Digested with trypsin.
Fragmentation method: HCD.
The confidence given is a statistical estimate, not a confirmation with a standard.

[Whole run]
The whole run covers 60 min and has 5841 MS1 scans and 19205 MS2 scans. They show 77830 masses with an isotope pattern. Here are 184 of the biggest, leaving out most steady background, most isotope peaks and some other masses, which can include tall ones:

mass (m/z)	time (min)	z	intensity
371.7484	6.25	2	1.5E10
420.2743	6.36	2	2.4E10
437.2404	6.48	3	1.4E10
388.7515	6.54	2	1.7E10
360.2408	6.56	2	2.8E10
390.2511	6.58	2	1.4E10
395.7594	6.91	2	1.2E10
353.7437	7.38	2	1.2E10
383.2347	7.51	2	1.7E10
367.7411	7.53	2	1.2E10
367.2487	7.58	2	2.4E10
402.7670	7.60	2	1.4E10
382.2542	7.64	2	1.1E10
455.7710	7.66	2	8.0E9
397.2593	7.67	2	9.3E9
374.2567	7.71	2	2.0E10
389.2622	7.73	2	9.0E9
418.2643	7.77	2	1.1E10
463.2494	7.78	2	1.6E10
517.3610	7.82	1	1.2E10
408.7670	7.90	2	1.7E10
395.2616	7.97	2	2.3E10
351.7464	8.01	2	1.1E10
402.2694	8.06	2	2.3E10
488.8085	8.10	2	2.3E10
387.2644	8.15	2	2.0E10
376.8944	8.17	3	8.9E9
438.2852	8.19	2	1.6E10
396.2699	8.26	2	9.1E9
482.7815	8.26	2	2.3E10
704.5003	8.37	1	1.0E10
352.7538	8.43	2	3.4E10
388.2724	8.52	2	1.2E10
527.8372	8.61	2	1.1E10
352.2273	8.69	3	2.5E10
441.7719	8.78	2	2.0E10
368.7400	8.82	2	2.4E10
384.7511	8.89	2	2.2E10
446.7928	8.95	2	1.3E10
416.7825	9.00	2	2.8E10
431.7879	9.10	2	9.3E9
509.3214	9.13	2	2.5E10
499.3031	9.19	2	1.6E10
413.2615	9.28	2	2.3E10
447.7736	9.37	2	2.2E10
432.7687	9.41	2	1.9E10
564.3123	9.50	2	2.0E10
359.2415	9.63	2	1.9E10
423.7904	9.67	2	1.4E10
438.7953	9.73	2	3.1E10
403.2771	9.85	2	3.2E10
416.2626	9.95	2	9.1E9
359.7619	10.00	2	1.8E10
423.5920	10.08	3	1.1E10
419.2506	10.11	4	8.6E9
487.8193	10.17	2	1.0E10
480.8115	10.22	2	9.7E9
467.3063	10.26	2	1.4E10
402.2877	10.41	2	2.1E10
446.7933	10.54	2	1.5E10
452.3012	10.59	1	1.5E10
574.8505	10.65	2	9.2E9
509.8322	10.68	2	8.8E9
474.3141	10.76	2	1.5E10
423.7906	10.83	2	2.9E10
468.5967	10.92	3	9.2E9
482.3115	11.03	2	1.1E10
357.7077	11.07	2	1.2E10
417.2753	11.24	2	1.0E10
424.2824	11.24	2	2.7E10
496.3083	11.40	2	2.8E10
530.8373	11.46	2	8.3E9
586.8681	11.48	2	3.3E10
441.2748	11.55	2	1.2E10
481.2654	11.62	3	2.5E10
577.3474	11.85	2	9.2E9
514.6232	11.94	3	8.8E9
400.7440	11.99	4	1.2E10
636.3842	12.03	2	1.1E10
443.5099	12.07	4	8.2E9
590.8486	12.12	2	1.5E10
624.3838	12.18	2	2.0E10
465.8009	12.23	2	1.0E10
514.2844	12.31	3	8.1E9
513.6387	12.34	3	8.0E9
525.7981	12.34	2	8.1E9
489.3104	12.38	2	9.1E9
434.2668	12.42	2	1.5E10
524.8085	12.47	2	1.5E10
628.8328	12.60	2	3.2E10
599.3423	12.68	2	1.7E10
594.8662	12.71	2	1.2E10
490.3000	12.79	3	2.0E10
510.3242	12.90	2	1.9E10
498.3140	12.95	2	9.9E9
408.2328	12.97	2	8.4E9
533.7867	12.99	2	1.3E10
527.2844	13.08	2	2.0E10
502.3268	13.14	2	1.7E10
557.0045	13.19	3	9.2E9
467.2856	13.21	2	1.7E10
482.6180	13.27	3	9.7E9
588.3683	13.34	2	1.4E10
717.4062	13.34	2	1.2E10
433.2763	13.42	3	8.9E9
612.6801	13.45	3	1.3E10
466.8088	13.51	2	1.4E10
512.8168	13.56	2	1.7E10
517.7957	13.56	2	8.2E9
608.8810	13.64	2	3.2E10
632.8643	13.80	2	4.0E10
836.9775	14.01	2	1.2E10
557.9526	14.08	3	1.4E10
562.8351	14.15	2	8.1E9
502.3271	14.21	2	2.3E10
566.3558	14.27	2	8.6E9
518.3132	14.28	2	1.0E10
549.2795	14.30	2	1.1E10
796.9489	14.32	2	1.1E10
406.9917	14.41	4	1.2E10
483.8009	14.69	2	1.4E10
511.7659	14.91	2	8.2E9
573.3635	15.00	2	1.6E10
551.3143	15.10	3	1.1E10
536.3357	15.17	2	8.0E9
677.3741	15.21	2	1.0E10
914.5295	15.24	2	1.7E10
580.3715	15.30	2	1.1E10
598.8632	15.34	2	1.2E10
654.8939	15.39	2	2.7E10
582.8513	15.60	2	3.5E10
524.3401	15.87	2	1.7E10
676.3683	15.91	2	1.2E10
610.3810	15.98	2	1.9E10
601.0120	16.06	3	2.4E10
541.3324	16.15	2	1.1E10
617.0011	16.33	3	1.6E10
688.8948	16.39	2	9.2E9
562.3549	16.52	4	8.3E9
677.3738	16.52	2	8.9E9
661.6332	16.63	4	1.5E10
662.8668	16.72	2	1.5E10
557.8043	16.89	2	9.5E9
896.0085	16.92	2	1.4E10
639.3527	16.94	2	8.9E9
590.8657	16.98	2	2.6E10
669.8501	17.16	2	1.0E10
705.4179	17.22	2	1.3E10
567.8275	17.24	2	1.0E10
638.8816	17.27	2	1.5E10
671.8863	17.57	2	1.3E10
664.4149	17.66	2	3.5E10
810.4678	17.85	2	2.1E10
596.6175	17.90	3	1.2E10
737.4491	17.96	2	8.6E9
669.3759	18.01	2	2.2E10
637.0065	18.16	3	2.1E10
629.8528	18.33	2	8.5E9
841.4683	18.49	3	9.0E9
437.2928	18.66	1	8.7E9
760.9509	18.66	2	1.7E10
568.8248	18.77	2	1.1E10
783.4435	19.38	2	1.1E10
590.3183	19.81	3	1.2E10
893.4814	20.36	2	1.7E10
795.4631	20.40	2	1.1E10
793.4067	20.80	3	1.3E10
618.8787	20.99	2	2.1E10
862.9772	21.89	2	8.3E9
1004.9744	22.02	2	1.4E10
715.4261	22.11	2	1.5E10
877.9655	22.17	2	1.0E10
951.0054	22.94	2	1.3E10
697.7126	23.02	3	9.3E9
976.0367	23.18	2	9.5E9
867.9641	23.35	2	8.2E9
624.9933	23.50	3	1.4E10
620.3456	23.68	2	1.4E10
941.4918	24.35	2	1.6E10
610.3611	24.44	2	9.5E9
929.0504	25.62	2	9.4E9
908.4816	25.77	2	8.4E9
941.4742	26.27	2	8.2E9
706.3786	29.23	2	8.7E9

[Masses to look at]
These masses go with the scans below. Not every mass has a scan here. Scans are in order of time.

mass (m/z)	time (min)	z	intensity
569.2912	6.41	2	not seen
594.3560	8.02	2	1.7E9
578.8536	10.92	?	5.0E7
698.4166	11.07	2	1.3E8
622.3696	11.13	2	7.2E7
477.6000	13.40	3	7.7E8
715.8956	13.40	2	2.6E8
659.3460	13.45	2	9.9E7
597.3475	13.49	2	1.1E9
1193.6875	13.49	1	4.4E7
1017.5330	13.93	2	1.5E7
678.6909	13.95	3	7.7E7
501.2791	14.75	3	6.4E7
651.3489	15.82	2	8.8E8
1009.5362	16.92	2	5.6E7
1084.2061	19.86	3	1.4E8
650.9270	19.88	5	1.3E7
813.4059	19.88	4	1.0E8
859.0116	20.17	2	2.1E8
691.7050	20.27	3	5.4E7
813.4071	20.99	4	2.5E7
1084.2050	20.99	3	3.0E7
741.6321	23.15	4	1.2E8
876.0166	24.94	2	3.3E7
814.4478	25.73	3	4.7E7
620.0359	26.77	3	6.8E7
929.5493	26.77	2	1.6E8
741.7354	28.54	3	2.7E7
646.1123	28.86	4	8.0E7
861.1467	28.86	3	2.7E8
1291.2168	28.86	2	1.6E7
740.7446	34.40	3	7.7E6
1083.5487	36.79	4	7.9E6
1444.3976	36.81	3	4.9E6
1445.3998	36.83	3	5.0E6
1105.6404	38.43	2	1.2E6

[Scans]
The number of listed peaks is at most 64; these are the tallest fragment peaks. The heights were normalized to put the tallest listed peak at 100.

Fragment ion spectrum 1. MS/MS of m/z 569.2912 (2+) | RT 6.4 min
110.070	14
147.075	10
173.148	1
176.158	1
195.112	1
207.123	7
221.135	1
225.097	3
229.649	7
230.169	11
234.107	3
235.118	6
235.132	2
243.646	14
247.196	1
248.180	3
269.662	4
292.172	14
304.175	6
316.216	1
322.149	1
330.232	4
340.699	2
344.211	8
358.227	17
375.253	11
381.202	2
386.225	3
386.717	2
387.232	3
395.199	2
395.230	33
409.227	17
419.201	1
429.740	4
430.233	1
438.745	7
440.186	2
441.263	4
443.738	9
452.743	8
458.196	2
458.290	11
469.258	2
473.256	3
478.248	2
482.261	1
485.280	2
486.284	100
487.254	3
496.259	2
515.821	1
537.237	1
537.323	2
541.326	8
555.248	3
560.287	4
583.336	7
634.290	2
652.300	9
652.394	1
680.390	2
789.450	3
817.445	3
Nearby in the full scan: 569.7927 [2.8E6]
What each peak is: 147.075 [y1 +Q], 234.107 [y2 +S], 458.196 [y4 +HS], 555.248 [y5 +P], 652.300 [y6 +P], 358.227 [b1 +(tmt)-Q], 486.284 [b2 +Q], 583.336 [b3 +P], 680.390 [b4 +P], 817.445 [b5 +H], 409.227 [b5^2], 452.743 [b6^2 +S], 496.259 [b7^2 +S], 440.186 [y4-H2O], 537.237 [y5-H2O], 634.290 [y6-H2O], 469.258 [b2-NH3], 443.738 [b6-H2O^2], 487.254 [b7-H2O^2], 330.232 [a1], 458.290 [a2], 652.394 [a4], 789.450 [a5], 560.287 [precursor-H2O^2], 195.112 [int PP], 207.123 [int PH-CO], 225.097 [int HS], 235.118 [int PH], 322.149 [int PHS], 419.201 [int PPHS], 110.070 [Imm-H], 230.169 [intact tag]
Proposed sequence: (tmt)-QQPPHSSQ
Conf.: 99%

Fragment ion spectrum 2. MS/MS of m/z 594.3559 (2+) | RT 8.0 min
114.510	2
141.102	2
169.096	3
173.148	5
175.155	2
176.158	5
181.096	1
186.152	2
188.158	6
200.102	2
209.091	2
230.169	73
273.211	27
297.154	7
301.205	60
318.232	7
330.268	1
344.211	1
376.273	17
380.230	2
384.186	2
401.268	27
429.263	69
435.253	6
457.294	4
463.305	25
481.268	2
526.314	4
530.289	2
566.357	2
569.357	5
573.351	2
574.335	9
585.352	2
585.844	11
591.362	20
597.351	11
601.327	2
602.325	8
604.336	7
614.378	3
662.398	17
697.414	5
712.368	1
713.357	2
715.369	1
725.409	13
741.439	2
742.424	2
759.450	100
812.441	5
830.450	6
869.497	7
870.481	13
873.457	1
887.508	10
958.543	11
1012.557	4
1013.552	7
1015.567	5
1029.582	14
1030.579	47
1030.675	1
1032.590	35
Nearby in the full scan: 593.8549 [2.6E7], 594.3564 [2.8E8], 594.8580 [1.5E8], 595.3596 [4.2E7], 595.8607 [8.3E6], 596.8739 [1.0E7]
What each peak is: 376.273 [y1 +K(tmt)], 463.305 [y2 +S], 591.362 [y3 +Q], 662.398 [y4 +A], 759.450 [y5 +P], 380.230 [y5^2], 887.508 [y6 +Q], 301.205 [b1 +(tmt)-A], 429.263 [b2 +Q], 526.314 [b3 +P], 597.351 [b4 +A], 725.409 [b5 +Q], 812.441 [b6 +S], 573.351 [y3-H2O], 574.335 [y3-NH3], 741.439 [y5-H2O], 742.424 [y5-NH3], 869.497 [y6-H2O], 870.481 [y6-NH3], 435.253 [y6-H2O^2], 273.211 [a1], 401.268 [a2], 569.357 [a4], 697.414 [a5], 585.352 [precursor-H2O^2], 585.844 [precursor-NH3^2], 141.102 [int PA-CO], 169.096 [int PA], 200.102 [int AQ], 297.154 [int QPA], 384.186 [int PAQS], 230.169 [intact tag]
Proposed sequence: (tmt)-AQPAQSK(tmt)
Conf.: 99%

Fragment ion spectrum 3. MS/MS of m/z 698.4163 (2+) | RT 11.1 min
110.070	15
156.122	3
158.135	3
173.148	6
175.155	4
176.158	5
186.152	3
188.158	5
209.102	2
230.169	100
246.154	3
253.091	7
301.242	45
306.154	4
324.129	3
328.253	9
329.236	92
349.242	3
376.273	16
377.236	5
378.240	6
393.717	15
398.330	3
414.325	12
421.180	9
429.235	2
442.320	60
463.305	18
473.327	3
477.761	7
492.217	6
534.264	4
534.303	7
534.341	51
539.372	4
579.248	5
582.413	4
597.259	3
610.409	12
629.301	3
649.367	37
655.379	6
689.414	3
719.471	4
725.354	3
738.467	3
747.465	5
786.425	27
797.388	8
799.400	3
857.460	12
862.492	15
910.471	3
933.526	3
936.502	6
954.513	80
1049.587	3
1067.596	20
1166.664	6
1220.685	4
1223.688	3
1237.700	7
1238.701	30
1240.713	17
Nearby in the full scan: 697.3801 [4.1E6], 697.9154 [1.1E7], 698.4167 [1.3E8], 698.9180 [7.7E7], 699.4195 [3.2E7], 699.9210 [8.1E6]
What each peak is: 376.273 [y1 +K(tmt)], 463.305 [y2 +S], 534.341 [y3 +A], 649.367 [y4 +D], 786.425 [y5 +H], 393.717 [y5^2], 857.460 [y6 +A], 429.235 [y6^2], 954.513 [y7 +P], 477.761 [y7^2], 1067.596 [y8 +L], 534.303 [y8^2], 329.236 [b1 +(tmt)-V], 442.320 [b2 +L], 539.372 [b3 +P], 610.409 [b4 +A], 747.465 [b5 +H], 862.492 [b6 +D], 933.526 [b7 +A], 936.502 [y7-H2O], 1049.587 [y8-H2O], 301.242 [a1], 414.325 [a2], 582.413 [a4], 719.471 [a5], 689.414 [precursor-H2O^2], 209.102 [int AH], 253.091 [int HD], 306.154 [int PAH], 324.129 [int AHD], 421.180 [int PAHD], 492.217 [int PAHDA], 579.248 [int PAHDAS], 110.070 [Imm-H], 230.169 [intact tag]
Proposed sequence: (tmt)-VLPAHDASK(tmt)
Conf.: 99%

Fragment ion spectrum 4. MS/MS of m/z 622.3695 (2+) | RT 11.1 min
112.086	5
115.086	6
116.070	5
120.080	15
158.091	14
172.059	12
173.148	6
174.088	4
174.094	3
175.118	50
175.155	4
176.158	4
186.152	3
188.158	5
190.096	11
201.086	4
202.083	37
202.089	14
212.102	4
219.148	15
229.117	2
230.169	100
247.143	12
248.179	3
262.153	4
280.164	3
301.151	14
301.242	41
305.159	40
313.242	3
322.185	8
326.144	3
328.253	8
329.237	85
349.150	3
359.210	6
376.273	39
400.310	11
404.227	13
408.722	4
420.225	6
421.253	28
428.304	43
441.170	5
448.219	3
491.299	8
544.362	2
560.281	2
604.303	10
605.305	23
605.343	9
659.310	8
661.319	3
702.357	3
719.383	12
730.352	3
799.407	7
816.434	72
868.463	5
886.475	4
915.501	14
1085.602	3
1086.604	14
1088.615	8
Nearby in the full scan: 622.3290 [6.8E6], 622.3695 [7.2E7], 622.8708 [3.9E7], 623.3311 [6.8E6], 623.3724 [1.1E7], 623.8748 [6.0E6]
What each peak is: 376.273 [y1 +K(tmt)], 491.299 [y2 +D], 605.343 [y3 +N], 719.383 [y4 +N], 816.434 [y5 +P], 408.722 [y5^2], 915.501 [y6 +V], 329.237 [b1 +(tmt)-V], 428.304 [b2 +V], 868.463 [b6], 702.357 [y4-NH3], 799.407 [y5-NH3], 301.242 [a1], 400.310 [a2], 326.144 [int PNN], 441.170 [int PNND], 230.169 [intact tag]
Proposed sequence: (tmt)-VVPNNDK(tmt)
Conf.: 99%

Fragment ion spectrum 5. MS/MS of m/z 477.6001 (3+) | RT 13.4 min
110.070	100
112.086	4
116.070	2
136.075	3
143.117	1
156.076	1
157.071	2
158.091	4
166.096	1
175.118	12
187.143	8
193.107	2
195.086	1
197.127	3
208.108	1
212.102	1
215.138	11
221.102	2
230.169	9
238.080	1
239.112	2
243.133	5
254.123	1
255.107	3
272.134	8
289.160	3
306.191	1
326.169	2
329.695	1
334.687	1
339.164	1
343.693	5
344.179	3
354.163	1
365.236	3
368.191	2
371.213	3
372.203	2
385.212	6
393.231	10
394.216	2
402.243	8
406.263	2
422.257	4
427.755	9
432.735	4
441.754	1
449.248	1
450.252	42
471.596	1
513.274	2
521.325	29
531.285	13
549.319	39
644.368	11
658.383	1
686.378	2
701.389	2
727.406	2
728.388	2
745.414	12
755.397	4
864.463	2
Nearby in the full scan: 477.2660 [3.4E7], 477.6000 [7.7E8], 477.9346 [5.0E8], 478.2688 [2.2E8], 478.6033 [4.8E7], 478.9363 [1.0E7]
What each peak is: 175.118 [y1 +R], 289.160 [y2 +N], 402.243 [y3 +I], 531.285 [y4 +E], 644.368 [y5 +L], 745.414 [y6 +T], 393.231 [b1 +(tmt)-Y], 450.252 [b2 +G], 549.319 [b3 +V], 686.378 [b4 +H], 343.693 [b4^2], 394.216 [b5^2 +T], 158.091 [y1-NH3], 272.134 [y2-NH3], 513.274 [y4-H2O], 727.406 [y6-H2O], 728.388 [y6-NH3], 864.463 [y7-H2O], 432.735 [y7-H2O^2], 334.687 [b4-H2O^2], 441.754 [b6-H2O^2], 365.236 [a1], 422.257 [a2], 521.325 [a3], 658.383 [a4], 471.596 [precursor-H2O^3], 187.143 [int TL-CO], 197.127 [int TL-H2O], 215.138 [int TL], 221.102 [int HT-H2O], 239.112 [int HT], 243.133 [int LE], 326.169 [int TLE-H2O], 344.179 [int TLE], 110.070 [Imm-H], 112.086 [Imm-R-NH3], 136.075 [Imm-Y], 230.169 [intact tag]
Proposed sequence: (tmt)-YGVHTLEINR
Conf.: 99%

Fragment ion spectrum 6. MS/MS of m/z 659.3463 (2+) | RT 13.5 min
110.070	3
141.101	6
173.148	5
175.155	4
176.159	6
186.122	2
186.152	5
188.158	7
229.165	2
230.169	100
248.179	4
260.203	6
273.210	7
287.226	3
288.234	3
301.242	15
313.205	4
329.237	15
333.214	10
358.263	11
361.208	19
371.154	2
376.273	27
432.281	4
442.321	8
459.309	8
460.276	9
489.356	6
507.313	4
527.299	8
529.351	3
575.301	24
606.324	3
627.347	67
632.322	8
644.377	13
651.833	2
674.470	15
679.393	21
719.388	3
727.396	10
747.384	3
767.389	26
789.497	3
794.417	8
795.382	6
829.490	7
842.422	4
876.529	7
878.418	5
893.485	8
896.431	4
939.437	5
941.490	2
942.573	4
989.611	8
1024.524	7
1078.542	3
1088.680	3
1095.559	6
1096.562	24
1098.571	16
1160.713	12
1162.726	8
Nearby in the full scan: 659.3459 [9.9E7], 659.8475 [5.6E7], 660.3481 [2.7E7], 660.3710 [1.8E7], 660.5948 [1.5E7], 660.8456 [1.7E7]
What each peak is: 376.273 [y1 +K(tmt)], 361.208 [b1 +(tmt)-M], 460.276 [b2 +V], 575.301 [b3 +D], 632.322 [b4 +G], 795.382 [b5 +Y], 358.263 [y1-H2O], 459.309 [y2-CH4SO], 679.393 [y4-CH4SO], 794.417 [y5-CH4SO], 893.485 [y6-CH4SO], 878.418 [b6-CH4SO], 333.214 [a1], 432.281 [a2], 767.389 [a5], 627.347 [precursor-CH4SO^2], 230.169 [intact tag]
Proposed sequence: (tmt)-MVDGYM(ox)K(tmt)
Conf.: 98%

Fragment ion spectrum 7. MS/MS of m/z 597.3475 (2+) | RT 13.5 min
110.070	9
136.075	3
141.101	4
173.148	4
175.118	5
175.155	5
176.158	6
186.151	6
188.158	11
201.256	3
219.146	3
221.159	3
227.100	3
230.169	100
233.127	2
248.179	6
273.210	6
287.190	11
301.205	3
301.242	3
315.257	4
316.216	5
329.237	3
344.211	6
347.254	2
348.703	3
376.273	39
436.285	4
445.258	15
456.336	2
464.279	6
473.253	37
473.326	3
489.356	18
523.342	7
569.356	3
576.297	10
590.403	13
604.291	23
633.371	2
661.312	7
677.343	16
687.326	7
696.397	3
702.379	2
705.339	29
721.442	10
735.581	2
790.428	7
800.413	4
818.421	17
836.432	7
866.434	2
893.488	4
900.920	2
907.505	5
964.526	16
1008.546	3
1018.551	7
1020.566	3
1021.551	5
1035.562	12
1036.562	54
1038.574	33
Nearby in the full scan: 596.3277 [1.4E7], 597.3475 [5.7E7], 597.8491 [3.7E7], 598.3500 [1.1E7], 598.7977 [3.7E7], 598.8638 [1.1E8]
What each peak is: 376.273 [y1 +K(tmt)], 489.356 [y2 +L], 590.403 [y3 +T], 721.442 [y4 +M], 907.505 [y6 +GE], 287.190 [b1 +(tmt)-G], 344.211 [b2 +G], 473.253 [b3 +E], 604.291 [b4 +M], 705.339 [b5 +T], 818.421 [b6 +L], 687.326 [b5-H2O], 800.413 [b6-H2O], 316.216 [a2], 445.258 [a3], 576.297 [a4], 677.343 [a5], 790.428 [a6], 230.169 [intact tag]
Proposed sequence: (tmt)-GGEMTLK(tmt)
Conf.: 99%

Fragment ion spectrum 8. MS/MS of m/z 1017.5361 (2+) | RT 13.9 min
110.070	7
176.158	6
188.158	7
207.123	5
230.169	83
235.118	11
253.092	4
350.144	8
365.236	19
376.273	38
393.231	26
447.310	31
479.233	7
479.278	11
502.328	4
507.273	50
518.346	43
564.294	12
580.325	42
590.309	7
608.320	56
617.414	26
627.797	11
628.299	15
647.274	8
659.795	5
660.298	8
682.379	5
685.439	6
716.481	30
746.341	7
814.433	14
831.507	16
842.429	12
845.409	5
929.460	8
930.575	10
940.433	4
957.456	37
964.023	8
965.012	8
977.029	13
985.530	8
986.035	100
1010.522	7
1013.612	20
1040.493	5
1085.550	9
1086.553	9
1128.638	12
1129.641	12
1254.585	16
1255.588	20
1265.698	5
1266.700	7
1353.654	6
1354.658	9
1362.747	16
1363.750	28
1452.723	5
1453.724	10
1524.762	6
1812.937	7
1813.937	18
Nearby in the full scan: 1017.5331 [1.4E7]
What each peak is: 376.273 [y1 +K(tmt)], 447.310 [y2 +A], 518.346 [y3 +A], 617.414 [y4 +V], 716.481 [y5 +V], 831.507 [y6 +D], 930.575 [y7 +V], 393.231 [b1 +(tmt)-Y], 507.273 [b2 +N], 608.320 [b3 +T], 842.429 [b5 +PH], 957.456 [b6 +D], 659.795 [b9^2 +M(ox)VD], 1013.612 [y8-CH4SO], 1128.638 [y9-CH4SO], 1265.698 [y10-CH4SO], 1362.747 [y11-CH4SO], 590.309 [b3-H2O], 940.433 [b6-NH3], 1040.493 [b7-CH4SO], 1254.585 [b9-CH4SO], 1353.654 [b10-CH4SO], 1452.723 [b11-CH4SO], 365.236 [a1], 479.278 [a2], 580.325 [a3], 814.433 [a5], 929.460 [a6], 985.530 [precursor-CH4SO^2], 207.123 [int PH-CO], 235.118 [int PH], 253.092 [int HD], 350.144 [int PHD], 110.070 [Imm-H], 230.169 [intact tag], 1129.641 [y9-CH4SO iso1], 1255.588 [b9-CH4SO iso1], 1266.700 [y10-CH4SO iso1], 1354.658 [b10-CH4SO iso1]
Proposed sequence: (tmt)-YNTPHDM(ox)VDVVAAK(tmt)
Conf.: 99%

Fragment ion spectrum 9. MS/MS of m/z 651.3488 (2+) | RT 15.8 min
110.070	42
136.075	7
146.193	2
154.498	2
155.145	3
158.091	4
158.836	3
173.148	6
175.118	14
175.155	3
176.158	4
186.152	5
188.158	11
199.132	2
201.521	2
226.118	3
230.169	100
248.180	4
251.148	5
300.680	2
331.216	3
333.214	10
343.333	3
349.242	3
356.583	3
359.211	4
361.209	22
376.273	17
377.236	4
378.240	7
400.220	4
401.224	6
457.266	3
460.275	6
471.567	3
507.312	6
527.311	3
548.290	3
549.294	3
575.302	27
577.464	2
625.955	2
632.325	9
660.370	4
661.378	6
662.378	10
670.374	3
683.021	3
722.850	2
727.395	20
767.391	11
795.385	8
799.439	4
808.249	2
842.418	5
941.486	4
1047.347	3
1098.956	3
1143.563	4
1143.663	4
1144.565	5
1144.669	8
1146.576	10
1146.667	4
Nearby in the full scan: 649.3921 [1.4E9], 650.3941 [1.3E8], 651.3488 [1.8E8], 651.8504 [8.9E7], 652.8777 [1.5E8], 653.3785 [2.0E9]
Relative to scan 6, this peptide measures about 16.00 Da lighter. Recurring here: scan 6's b1, b2, b3, b4, b5 and y1.
What each peak is: 376.273 [y1 +K(tmt)], 507.312 [y2 +M], 670.374 [y3 +Y], 727.395 [y4 +G], 842.418 [y5 +D], 941.486 [y6 +V], 361.209 [b1 +(tmt)-M], 460.275 [b2 +V], 575.302 [b3 +D], 632.325 [b4 +G], 795.385 [b5 +Y], 333.214 [a1], 767.391 [a5], 136.075 [Imm-Y], 230.169 [intact tag]
Proposed sequence: (tmt)-MVDGYMK(tmt)
Conf.: 99%

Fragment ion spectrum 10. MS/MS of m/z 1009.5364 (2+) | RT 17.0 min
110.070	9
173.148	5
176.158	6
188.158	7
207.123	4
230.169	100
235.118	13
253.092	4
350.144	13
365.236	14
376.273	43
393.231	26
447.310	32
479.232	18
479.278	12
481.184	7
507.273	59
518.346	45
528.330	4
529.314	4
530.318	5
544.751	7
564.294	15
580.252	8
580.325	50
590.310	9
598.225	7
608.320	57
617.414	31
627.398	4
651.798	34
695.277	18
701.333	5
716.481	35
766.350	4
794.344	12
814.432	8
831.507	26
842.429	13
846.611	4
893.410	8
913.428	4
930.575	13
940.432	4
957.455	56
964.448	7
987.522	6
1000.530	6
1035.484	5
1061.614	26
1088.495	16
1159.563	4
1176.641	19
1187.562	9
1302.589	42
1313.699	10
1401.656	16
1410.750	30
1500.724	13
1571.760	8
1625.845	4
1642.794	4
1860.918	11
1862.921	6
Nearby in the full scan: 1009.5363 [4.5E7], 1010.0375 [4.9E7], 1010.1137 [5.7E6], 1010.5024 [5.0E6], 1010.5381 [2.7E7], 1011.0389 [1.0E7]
Relative to scan 8, the neutral mass is about 16.00 Da lighter. The peaks in common include that scan's b6, y1, y2, y3, y4, y5, y6 and y7. Shifted by that mass, divided by the ion's charge: scan 8's b9^2 to 651.798.
What each peak is: 376.273 [y1 +K(tmt)], 447.310 [y2 +A], 518.346 [y3 +A], 617.414 [y4 +V], 716.481 [y5 +V], 831.507 [y6 +D], 930.575 [y7 +V], 1061.614 [y8 +M], 1176.641 [y9 +D], 1313.699 [y10 +H], 1410.750 [y11 +P], 1625.845 [y13 +NT], 393.231 [b1 +(tmt)-Y], 507.273 [b2 +N], 608.320 [b3 +T], 842.429 [b5 +PH], 957.455 [b6 +D], 1088.495 [b7 +M], 544.751 [b7^2], 1187.562 [b8 +V], 1302.589 [b9 +D], 651.798 [b9^2], 1401.656 [b10 +V], 701.333 [b10^2], 1500.724 [b11 +V], 1571.760 [b12 +A], 1642.794 [b13 +A], 590.310 [b3-H2O], 940.432 [b6-NH3], 365.236 [a1], 479.278 [a2], 580.325 [a3], 814.432 [a5], 1159.563 [a8], 1000.530 [precursor-H2O^2], 207.123 [int PH-CO], 235.118 [int PH], 253.092 [int HD], 350.144 [int PHD], 481.184 [int PHDM], 580.252 [int PHDMV], 695.277 [int PHDMVD], 110.070 [Imm-H], 230.169 [intact tag]
Proposed sequence: (tmt)-YNTPHDMVDVVAAK(tmt)
Conf.: 99%

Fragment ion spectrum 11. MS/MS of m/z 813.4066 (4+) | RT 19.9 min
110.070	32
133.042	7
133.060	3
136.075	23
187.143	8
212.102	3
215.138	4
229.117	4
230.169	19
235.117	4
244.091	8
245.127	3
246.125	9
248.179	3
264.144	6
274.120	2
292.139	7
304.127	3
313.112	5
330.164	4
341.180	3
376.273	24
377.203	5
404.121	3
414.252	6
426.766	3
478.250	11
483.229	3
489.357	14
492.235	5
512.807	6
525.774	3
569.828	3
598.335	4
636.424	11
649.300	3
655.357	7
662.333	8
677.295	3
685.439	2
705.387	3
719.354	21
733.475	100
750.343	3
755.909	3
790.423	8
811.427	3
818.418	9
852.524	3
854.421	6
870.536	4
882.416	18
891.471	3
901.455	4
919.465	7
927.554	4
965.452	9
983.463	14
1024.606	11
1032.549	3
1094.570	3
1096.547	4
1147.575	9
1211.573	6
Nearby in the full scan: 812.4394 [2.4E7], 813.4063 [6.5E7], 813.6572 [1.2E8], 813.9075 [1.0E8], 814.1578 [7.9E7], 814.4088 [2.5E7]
What each peak is: 376.273 [y1 +K(tmt)], 489.357 [y2 +I], 636.424 [y3 +F], 733.475 [y4 +P], 870.536 [y5 +H], 927.554 [y6 +G], 1024.606 [y7 +P], 512.807 [y7^2], 569.828 [y8^2 +N], 705.387 [y11^2 +GVD], 755.909 [y12^2 +T], 377.203 [b1 +(tmt)-M(ox)], 478.250 [b2 +T], 662.333 [b4 +PS], 719.354 [b5 +G], 882.416 [b6 +Y], 983.463 [b7 +T], 1096.547 [b8 +L], 1211.573 [b9 +D], 811.427 [y13-NH3^2], 414.252 [b2-CH4SO], 598.335 [b4-CH4SO], 655.357 [b5-CH4SO], 818.418 [b6-CH4SO], 919.465 [b7-CH4SO], 965.452 [b7-H2O], 1032.549 [b8-CH4SO], 1147.575 [b9-CH4SO], 854.421 [a6], 187.143 [int TL-CO], 212.102 [int NP], 215.138 [int TL], 229.117 [int LD], 235.117 [int HP], 244.091 [int DQ], 245.127 [int PF], 246.125 [int C(cam)I-CO], 274.120 [int C(cam)I], 292.139 [int PGH], 330.164 [int TLD], 404.121 [int DQC(cam)], 110.070 [Imm-H], 133.042 [Imm-C(cam)], 136.075 [Imm-Y], 230.169 [intact tag]
Proposed sequence: (tmt)-M(ox)TPSGYTLDQC(cam)IQTGVDNPGHPFIK(tmt)
Conf.: 99%

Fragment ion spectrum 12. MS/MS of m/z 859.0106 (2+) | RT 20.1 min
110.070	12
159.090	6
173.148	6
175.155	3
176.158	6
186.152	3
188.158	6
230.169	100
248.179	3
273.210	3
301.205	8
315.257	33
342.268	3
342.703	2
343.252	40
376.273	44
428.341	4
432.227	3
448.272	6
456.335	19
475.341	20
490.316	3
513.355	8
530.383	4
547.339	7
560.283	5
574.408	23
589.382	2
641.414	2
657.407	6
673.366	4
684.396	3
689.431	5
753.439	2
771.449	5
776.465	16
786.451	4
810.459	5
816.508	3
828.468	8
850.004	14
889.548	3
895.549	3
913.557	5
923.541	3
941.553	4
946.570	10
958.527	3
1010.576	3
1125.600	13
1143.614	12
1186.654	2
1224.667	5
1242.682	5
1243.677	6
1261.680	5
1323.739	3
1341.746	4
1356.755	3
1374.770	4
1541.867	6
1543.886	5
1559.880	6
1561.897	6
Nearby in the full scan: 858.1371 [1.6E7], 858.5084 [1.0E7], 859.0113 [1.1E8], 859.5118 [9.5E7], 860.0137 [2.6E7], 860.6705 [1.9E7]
What each peak is: 376.273 [y1 +K(tmt)], 475.341 [y2 +V], 432.227 [b2 +(tmt)-SD], 560.283 [b3 +Q], 673.366 [b4 +I], 786.451 [b5 +I], 958.527 [b7 +TA], 1242.682 [b10 +ING], 1341.746 [b11 +V], 913.557 [y7-H2O], 1224.667 [b10-H2O], 1323.739 [b11-H2O], 850.004 [precursor-H2O^2], 230.169 [intact tag], 1243.677 [b10 iso1]
Proposed sequence: (tmt)-SDQIITAINGVK(tmt)
Conf.: 98%

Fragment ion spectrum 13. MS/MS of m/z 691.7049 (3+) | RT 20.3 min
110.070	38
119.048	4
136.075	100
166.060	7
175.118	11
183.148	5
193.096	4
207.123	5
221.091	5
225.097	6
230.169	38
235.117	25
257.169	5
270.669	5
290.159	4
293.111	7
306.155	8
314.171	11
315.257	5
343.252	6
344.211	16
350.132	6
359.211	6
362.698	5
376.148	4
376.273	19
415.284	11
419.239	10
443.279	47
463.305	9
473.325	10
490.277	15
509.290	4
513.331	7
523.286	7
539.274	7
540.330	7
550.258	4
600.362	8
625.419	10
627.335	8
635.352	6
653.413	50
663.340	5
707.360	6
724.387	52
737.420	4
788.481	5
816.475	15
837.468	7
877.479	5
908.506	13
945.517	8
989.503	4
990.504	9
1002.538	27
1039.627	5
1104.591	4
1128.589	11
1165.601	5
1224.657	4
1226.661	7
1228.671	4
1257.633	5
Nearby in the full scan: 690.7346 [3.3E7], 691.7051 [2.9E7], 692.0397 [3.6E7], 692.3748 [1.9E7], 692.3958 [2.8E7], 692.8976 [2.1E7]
What each peak is: 175.118 [y1 +R], 306.155 [y2 +M], 419.239 [y3 +I], 490.277 [y4 +A], 627.335 [y5 +H], 314.171 [y5^2], 724.387 [y6 +P], 362.698 [y6^2], 837.468 [y7 +L], 908.506 [y8 +A], 1128.589 [y10 +GY], 1257.633 [y11 +E], 344.211 [b1 +(tmt)-N], 443.279 [b2 +V], 540.330 [b3 +P], 653.413 [b4 +I], 816.475 [b5 +Y], 945.517 [b6 +E], 1002.538 [b7 +G], 1165.601 [b8 +Y], 707.360 [y6-NH3], 415.284 [a2], 625.419 [a4], 788.481 [a5], 193.096 [int GY-CO], 207.123 [int PH-CO], 221.091 [int GY], 235.117 [int PH], 293.111 [int YE], 350.132 [int YEG], 110.070 [Imm-H], 136.075 [Imm-Y], 230.169 [intact tag]
Proposed sequence: (tmt)-NVPIYEGYALPHAIMR
Conf.: 99%

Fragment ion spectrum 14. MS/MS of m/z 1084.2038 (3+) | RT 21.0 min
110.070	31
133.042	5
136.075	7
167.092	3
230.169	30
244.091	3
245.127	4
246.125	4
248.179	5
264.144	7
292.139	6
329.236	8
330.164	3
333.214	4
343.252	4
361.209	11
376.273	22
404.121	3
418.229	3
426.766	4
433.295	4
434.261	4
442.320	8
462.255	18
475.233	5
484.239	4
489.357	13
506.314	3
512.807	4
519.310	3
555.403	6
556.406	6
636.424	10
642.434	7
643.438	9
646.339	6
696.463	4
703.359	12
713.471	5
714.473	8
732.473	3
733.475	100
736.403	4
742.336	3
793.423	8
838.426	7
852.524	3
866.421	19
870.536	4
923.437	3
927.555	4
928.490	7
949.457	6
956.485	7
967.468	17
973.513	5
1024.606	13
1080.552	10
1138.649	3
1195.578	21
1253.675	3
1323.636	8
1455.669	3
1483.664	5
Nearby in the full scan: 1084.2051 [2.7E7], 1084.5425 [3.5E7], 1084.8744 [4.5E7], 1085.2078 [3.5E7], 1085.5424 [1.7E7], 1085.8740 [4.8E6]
Same neutral mass as scan 11, at another charge. A modification may sit on another residue here, which would move the fragments between the two sites. The peaks in common include that scan's y1, y2, y3, y4, y5 and y6.
What each peak is: 376.273 [y1 +K(tmt)], 489.357 [y2 +I], 636.424 [y3 +F], 733.475 [y4 +P], 870.536 [y5 +H], 927.555 [y6 +G], 361.209 [b1 +(tmt)-M], 462.255 [b2 +T], 646.339 [b4 +PS], 703.359 [b5 +G], 866.421 [b6 +Y], 967.468 [b7 +T], 1080.552 [b8 +L], 1195.578 [b9 +D], 1323.636 [b10 +Q], 1483.664 [b11 +C(cam)], 949.457 [b7-H2O], 333.214 [a1], 434.261 [a2], 838.426 [a6], 1455.669 [a11], 244.091 [int DQ], 245.127 [int PF], 292.139 [int GHP], 330.164 [int TLD], 404.121 [int DQC(cam)], 110.070 [Imm-H], 133.042 [Imm-C(cam)], 136.075 [Imm-Y], 230.169 [intact tag]
Proposed sequence: (tmt)-MTPSGYTLDQC(cam)IQTGVDNP(ox)GHPFIK(tmt)
Conf.: 99%

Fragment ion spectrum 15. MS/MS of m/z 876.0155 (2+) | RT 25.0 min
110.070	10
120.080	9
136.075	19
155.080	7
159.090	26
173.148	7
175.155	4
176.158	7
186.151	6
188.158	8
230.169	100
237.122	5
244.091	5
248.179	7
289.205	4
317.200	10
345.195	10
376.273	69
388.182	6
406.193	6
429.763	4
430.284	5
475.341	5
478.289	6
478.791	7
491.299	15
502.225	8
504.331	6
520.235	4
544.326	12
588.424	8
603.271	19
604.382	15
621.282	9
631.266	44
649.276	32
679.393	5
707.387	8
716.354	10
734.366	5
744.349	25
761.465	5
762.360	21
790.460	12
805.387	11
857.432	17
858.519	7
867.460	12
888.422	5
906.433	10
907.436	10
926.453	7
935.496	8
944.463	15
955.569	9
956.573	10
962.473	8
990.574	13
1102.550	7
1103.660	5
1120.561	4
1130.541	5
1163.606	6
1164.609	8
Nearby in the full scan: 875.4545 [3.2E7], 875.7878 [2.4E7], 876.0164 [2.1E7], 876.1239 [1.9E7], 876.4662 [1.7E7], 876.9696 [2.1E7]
What each peak is: 376.273 [y1 +K(tmt)], 475.341 [y2 +V], 588.424 [y3 +L], 317.200 [b1 +(tmt)-S], 430.284 [b2 +L], 544.326 [b3 +N], 707.387 [b4 +Y], 935.496 [b6 +ID], 1163.606 [b8 +LD], 289.205 [a1], 679.393 [a4], 136.075 [Imm-Y], 230.169 [intact tag], 1164.609 [b8 iso1]
Proposed sequence: (tmt)-SLNYIDLDLVK(tmt)
Conf.: 99%

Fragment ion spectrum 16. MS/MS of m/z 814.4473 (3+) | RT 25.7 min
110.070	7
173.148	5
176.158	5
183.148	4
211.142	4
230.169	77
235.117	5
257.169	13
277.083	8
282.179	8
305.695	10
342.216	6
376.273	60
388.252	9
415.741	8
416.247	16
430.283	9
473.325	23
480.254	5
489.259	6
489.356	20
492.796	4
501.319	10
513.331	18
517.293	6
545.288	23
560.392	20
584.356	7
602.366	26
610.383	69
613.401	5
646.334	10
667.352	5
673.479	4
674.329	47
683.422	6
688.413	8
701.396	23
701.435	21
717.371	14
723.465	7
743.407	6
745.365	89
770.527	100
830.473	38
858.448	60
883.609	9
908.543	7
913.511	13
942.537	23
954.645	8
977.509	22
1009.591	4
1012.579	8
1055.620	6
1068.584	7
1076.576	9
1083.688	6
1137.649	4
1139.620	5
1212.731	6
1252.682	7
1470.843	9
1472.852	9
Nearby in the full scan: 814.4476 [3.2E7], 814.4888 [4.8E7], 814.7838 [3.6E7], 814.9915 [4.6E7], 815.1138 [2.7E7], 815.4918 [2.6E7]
What each peak is: 376.273 [y1 +K(tmt)], 513.331 [y2 +H], 257.169 [y2^2], 610.383 [y3 +P], 305.695 [y3^2], 723.465 [y4 +L], 908.543 [y6 +GQ], 1009.591 [y7 +T], 1137.649 [y9 +GA], 1252.682 [y10 +D], 430.283 [b2 +(tmt)-SI], 501.319 [b3 +A], 602.366 [b4 +T], 701.435 [b5 +V], 830.473 [b6 +E], 977.509 [b7 +M(ox)], 1076.576 [b8 +V], 584.356 [b4-H2O], 683.422 [b5-H2O], 913.511 [b7-CH4SO], 1012.579 [b8-CH4SO], 473.325 [a3], 110.070 [Imm-H], 230.169 [intact tag]
Proposed sequence: (tmt)-SIATVEM(ox)VIDGATGQLPHK(tmt)
Conf.: 99%

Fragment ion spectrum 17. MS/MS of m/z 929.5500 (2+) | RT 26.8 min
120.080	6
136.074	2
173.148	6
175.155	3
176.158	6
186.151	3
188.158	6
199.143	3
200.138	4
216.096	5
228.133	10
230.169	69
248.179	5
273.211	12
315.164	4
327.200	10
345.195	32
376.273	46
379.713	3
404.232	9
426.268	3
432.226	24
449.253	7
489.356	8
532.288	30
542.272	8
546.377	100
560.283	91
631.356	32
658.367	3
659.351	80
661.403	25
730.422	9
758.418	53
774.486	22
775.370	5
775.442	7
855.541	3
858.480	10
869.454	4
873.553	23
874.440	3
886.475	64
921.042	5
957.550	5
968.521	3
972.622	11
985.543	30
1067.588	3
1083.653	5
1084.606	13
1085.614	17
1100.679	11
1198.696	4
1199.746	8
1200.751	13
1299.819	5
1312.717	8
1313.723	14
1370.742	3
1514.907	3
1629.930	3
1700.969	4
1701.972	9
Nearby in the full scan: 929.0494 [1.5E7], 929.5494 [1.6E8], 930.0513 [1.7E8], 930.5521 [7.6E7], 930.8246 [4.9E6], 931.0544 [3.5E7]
What each peak is: 376.273 [y1 +K(tmt)], 489.356 [y2 +L], 546.377 [y3 +G], 661.403 [y4 +D], 774.486 [y5 +L], 873.553 [y6 +V], 972.622 [y7 +V], 1100.679 [y8 +Q], 1199.746 [y9 +V], 345.195 [b1 +(tmt)-D], 432.226 [b2 +S], 560.283 [b3 +Q], 659.351 [b4 +V], 758.418 [b5 +V], 886.475 [b6 +Q], 985.543 [b7 +V], 1084.606 [b8 +V], 1312.717 [b10 +LD], 855.541 [y6-H2O], 1083.653 [y8-NH3], 542.272 [b3-H2O], 869.454 [b6-NH3], 968.521 [b7-NH3], 1067.588 [b8-NH3], 404.232 [a2], 532.288 [a3], 631.356 [a4], 730.422 [a5], 858.480 [a6], 957.550 [a7], 921.042 [precursor-NH3^2], 199.143 [int VV], 200.138 [int QV-CO], 216.096 [int SQ], 228.133 [int QV], 315.164 [int SQV], 327.200 [int QVV], 426.268 [int VVQV], 230.169 [intact tag], 1085.614 [b8 iso1]
Proposed sequence: (tmt)-DSQVVQVVLDGLK(tmt)
Conf.: 99%

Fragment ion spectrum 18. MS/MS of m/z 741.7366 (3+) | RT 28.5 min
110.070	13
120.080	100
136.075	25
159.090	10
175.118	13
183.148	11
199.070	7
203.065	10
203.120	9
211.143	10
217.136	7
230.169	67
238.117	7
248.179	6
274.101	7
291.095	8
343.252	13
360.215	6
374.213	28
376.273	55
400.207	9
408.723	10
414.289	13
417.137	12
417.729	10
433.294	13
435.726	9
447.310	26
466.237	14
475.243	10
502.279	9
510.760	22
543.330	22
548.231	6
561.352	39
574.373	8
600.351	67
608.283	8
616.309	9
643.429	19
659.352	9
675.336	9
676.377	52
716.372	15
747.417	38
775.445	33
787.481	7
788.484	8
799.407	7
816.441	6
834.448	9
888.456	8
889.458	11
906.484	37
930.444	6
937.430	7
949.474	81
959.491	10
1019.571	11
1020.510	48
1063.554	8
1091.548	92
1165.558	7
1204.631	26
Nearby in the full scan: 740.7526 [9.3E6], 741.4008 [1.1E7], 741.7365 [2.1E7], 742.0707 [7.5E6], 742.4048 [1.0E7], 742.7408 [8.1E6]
What each peak is: 376.273 [y1 +K(tmt)], 447.310 [y2 +A], 561.352 [y3 +N], 676.377 [y4 +D], 775.445 [y5 +V], 906.484 [y6 +M], 1019.571 [y7 +I], 343.252 [b1 +(tmt)-I], 414.289 [b2 +A], 543.330 [b3 +E], 600.351 [b4 +G], 747.417 [b5 +F], 834.448 [b6 +S], 949.474 [b7 +D], 1020.510 [b8 +A], 1091.548 [b9 +A], 1204.631 [b10 +L], 659.352 [y4-NH3], 889.458 [y6-NH3], 816.441 [b6-H2O], 1063.554 [a9], 203.065 [int SD], 274.101 [int SDA], 120.080 [Imm-F], 230.169 [intact tag]
Proposed sequence: (tmt)-IAEGFSDAALIMVDNAK(tmt)
Conf.: 99%

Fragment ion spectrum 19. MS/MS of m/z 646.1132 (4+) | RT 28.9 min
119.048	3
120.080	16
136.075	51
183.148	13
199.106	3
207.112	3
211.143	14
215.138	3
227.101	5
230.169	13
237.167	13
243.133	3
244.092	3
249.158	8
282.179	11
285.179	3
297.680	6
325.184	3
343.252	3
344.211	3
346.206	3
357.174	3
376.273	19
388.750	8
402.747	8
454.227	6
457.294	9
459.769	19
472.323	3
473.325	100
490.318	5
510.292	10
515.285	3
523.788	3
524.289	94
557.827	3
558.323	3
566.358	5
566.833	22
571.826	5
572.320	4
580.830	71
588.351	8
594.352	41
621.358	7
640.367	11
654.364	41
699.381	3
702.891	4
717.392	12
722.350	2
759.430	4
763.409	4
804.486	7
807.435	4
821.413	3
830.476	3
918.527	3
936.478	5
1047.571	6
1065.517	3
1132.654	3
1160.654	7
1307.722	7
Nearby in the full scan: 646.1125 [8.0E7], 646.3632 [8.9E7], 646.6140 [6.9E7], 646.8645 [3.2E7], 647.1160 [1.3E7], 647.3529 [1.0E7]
What each peak is: 376.273 [y1 +K(tmt)], 473.325 [y2 +P], 237.167 [y2^2], 588.351 [y3 +D], 717.392 [y4 +E], 830.476 [y5 +I], 344.211 [b1 +(tmt)-N], 457.294 [b2 +L], 594.352 [b3 +H], 297.680 [b3^2], 346.206 [b4^2 +P], 804.486 [b5 +L], 402.747 [b5^2], 918.527 [b6 +N], 459.769 [b6^2], 1047.571 [b7 +E], 524.289 [b7^2], 1160.654 [b8 +L], 580.830 [b8^2], 1307.722 [b9 +F], 654.364 [b9^2], 702.891 [b10^2 +P], 759.430 [b11^2 +L], 699.381 [y4-H2O], 523.788 [y7-H2O^2], 515.285 [b7-H2O^2], 571.826 [b8-H2O^2], 572.320 [b8-NH3^2], 566.358 [a3], 1132.654 [a8], 183.148 [int PL-CO], 211.143 [int PL], 215.138 [int EL-CO], 243.133 [int EL], 244.092 [int NE], 282.179 [int PLA], 325.184 [int PLN], 357.174 [int LNE], 454.227 [int PLNE], 558.323 [int PLAYI], 120.080 [Imm-F], 136.075 [Imm-Y], 230.169 [intact tag]
Proposed sequence: (tmt)-NLHPLNELFPLAYIEDPK(tmt)
Conf.: 99%

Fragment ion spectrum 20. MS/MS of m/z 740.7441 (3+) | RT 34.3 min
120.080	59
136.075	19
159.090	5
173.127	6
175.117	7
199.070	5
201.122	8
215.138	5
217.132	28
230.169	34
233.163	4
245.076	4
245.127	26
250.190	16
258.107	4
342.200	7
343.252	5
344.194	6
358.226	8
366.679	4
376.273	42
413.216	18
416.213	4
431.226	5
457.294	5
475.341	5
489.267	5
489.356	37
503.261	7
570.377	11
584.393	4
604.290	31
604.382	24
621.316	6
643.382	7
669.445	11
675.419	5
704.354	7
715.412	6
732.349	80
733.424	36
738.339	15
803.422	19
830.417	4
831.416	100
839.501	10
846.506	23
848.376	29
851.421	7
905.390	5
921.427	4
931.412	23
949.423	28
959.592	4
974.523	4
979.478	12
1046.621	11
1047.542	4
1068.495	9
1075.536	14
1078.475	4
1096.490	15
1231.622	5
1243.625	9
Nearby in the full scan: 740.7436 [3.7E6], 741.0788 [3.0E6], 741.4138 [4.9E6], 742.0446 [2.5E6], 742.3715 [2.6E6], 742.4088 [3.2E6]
What each peak is: 376.273 [y1 +K(tmt)], 489.356 [y2 +L], 604.382 [y3 +D], 733.424 [y4 +E], 846.506 [y5 +I], 959.592 [y6 +L], 1046.621 [y7 +S], 358.226 [b1 +(tmt)-Q], 489.267 [b2 +M], 604.290 [b3 +D], 732.349 [b4 +Q], 831.416 [b5 +V], 1075.536 [b7 +PF], 715.412 [y4-H2O], 1243.625 [b9-H2O], 704.354 [a4], 803.422 [a5], 1047.542 [a7], 173.127 [int SL-CO], 201.122 [int SL], 217.132 [int PF-CO], 245.076 [int ED], 245.127 [int PF], 344.194 [int VPF], 431.226 [int PFVS], 120.080 [Imm-F], 230.169 [intact tag]
Proposed sequence: (tmt)-QMDQVPFVSLIEDLK(tmt)
Conf.: 99%

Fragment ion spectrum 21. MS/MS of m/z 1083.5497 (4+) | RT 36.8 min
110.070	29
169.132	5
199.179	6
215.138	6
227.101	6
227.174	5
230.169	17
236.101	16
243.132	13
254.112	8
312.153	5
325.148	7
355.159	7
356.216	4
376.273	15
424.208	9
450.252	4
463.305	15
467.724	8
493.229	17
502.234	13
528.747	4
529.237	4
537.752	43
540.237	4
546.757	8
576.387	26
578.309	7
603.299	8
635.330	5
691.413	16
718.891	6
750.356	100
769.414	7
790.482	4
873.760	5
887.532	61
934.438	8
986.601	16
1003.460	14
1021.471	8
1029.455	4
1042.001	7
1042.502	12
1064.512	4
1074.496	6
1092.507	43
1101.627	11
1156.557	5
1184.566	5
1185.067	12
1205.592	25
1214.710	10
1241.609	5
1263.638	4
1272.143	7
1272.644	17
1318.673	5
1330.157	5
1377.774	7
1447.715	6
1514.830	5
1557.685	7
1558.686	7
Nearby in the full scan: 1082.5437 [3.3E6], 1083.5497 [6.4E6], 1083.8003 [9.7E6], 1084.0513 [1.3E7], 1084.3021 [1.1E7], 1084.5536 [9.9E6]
What each peak is: 376.273 [y1 +K(tmt)], 463.305 [y2 +S], 576.387 [y3 +L], 691.413 [y4 +D], 790.482 [y5 +V], 887.532 [y6 +P], 986.601 [y7 +V], 1101.627 [y8 +D], 1214.710 [y9 +L], 1377.774 [y10 +Y], 1514.830 [y11 +H], 1272.143 [y20^2], 450.252 [b2 +(tmt)-GY], 578.309 [b3 +Q], 635.330 [b4 +G], 750.356 [b5 +D], 934.438 [b7 +PS], 1021.471 [b8 +S], 1092.507 [b9 +A], 1205.592 [b10 +L], 1318.673 [b11 +L], 1447.715 [b12 +E], 1263.638 [y20-NH3^2], 1003.460 [b8-H2O], 1074.496 [b9-H2O], 1064.512 [a9], 199.179 [int LL-CO], 215.138 [int LE-CO], 227.101 [int PE], 227.174 [int LL], 243.132 [int LE], 312.153 [int DVP], 355.159 [int PEQ], 356.216 [int LLE], 529.237 [int LDHY], 540.237 [int PEQNA], 110.070 [Imm-H], 230.169 [intact tag], 1272.644 [y20^2 iso1]
Proposed sequence: (tmt)-GYQGDPSSALLELLDPEQNANFLDHYLDVPVDLSK(tmt)
Conf.: 99%

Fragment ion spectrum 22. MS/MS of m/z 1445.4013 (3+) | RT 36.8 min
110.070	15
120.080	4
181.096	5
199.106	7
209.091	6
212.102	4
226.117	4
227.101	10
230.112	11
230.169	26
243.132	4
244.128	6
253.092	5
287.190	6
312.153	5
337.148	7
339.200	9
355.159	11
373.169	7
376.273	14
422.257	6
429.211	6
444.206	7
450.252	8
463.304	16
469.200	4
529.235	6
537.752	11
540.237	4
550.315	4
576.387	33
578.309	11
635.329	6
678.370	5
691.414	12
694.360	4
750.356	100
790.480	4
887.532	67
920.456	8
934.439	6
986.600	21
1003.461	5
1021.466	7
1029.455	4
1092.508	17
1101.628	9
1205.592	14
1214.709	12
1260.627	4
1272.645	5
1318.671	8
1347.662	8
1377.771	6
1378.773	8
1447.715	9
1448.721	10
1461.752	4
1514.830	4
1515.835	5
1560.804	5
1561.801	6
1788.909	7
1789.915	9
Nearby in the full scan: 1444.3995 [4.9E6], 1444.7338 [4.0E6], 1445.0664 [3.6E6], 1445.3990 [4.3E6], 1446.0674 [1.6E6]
What each peak is: 376.273 [y1 +K(tmt)], 463.304 [y2 +S], 576.387 [y3 +L], 691.414 [y4 +D], 790.480 [y5 +V], 887.532 [y6 +P], 986.600 [y7 +V], 1101.628 [y8 +D], 1214.709 [y9 +L], 1377.771 [y10 +Y], 1514.830 [y11 +H], 287.190 [b1 +(tmt)-G], 450.252 [b2 +Y], 578.309 [b3 +Q], 635.329 [b4 +G], 750.356 [b5 +D], 934.439 [b7 +PS], 1021.466 [b8 +S], 1092.508 [b9 +A], 1205.592 [b10 +L], 1318.671 [b11 +L], 1447.715 [b12 +E], 1560.804 [b13 +L], 1788.909 [b15 +LD], 1003.461 [b8-H2O], 422.257 [a2], 550.315 [a3], 199.106 [int PE-CO], 209.091 [int PE-H2O], 227.101 [int PE], 243.132 [int LE], 253.092 [int DH], 312.153 [int DVP], 337.148 [int PEQ-H2O], 355.159 [int PEQ], 469.200 [int PEQN], 529.235 [int LDHY], 540.237 [int PEQNA], 110.070 [Imm-H], 120.080 [Imm-F], 230.169 [intact tag], 1378.773 [y10 iso1], 1448.721 [b12 iso1], 1515.835 [y11 iso1], 1561.801 [b13 iso1], 1789.915 [b15 iso1]
Proposed sequence: (tmt)-GYQGDPSSALLELLDPEQNANFLDHYLDVPVDLSK(tmt) isolated at M+3
Conf.: 70%
Could also be: (tmt)-GYQGDPSSALLELLDPEQN(deam)ANFLDHYLDVPVDLSK(tmt) isolated at M+2 (10%); (tmt)-GYQGDPSSALLELLDPEQNAN(deam)FLDHYLDVPVDLSK(tmt) isolated at M+2 (10%)

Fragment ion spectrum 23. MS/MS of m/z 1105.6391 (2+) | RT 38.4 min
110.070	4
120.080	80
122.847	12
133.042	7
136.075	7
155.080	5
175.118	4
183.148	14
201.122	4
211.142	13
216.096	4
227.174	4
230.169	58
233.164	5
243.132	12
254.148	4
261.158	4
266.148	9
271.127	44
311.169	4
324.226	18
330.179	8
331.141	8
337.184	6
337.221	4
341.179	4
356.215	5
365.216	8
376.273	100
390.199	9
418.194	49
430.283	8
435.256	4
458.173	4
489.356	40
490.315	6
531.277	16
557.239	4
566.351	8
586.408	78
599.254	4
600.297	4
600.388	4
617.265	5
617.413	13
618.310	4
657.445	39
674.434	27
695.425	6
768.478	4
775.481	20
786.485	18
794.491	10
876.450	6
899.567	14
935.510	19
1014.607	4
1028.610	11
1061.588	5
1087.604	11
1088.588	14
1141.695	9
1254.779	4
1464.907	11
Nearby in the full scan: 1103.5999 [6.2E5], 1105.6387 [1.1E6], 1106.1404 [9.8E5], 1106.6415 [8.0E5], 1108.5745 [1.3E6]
What each peak is: no ion series assigned
Proposed sequence: not identified

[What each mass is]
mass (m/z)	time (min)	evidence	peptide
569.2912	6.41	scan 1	(tmt)-QQPPHSSQ
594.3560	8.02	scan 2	(tmt)-AQPAQSK(tmt)
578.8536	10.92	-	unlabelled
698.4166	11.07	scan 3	(tmt)-VLPAHDASK(tmt)
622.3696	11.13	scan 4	(tmt)-VVPNNDK(tmt)
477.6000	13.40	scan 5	(tmt)-YGVHTLEINR
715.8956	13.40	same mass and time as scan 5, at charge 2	(tmt)-YGVHTLEINR
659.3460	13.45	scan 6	(tmt)-MVDGYM(ox)K(tmt)
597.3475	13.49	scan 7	(tmt)-GGEMTLK(tmt)
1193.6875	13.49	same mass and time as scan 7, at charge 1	(tmt)-GGEMTLK(tmt)
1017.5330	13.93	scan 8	(tmt)-YNTPHDM(ox)VDVVAAK(tmt)
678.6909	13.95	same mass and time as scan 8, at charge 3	(tmt)-YNTPHDM(ox)VDVVAAK(tmt)
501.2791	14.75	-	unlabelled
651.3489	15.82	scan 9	(tmt)-MVDGYMK(tmt)
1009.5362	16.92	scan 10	(tmt)-YNTPHDMVDVVAAK(tmt)
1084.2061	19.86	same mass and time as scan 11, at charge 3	(tmt)-M(ox)TPSGYTLDQC(cam)IQTGVDNPGHPFIK(tmt)
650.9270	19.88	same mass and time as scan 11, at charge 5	(tmt)-M(ox)TPSGYTLDQC(cam)IQTGVDNPGHPFIK(tmt)
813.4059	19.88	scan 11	(tmt)-M(ox)TPSGYTLDQC(cam)IQTGVDNPGHPFIK(tmt)
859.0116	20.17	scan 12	(tmt)-SDQIITAINGVK(tmt)
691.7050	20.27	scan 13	(tmt)-NVPIYEGYALPHAIMR
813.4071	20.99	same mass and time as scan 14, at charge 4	(tmt)-MTPSGYTLDQC(cam)IQTGVDNP(ox)GHPFIK(tmt)
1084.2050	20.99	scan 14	(tmt)-MTPSGYTLDQC(cam)IQTGVDNP(ox)GHPFIK(tmt)
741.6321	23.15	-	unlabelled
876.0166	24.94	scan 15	(tmt)-SLNYIDLDLVK(tmt)
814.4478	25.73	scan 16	(tmt)-SIATVEM(ox)VIDGATGQLPHK(tmt)
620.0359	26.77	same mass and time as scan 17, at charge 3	(tmt)-DSQVVQVVLDGLK(tmt)
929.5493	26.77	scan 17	(tmt)-DSQVVQVVLDGLK(tmt)
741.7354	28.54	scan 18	(tmt)-IAEGFSDAALIMVDNAK(tmt)
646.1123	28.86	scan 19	(tmt)-NLHPLNELFPLAYIEDPK(tmt)
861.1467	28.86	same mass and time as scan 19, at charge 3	(tmt)-NLHPLNELFPLAYIEDPK(tmt)
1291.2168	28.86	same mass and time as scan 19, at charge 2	(tmt)-NLHPLNELFPLAYIEDPK(tmt)
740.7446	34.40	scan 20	(tmt)-QMDQVPFVSLIEDLK(tmt)
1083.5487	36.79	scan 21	(tmt)-GYQGDPSSALLELLDPEQNANFLDHYLDVPVDLSK(tmt)
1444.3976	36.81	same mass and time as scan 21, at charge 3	(tmt)-GYQGDPSSALLELLDPEQNANFLDHYLDVPVDLSK(tmt)
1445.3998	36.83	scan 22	(tmt)-GYQGDPSSALLELLDPEQNANFLDHYLDVPVDLSK(tmt) isolated at M+3 (uncertain)
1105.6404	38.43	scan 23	unlabelled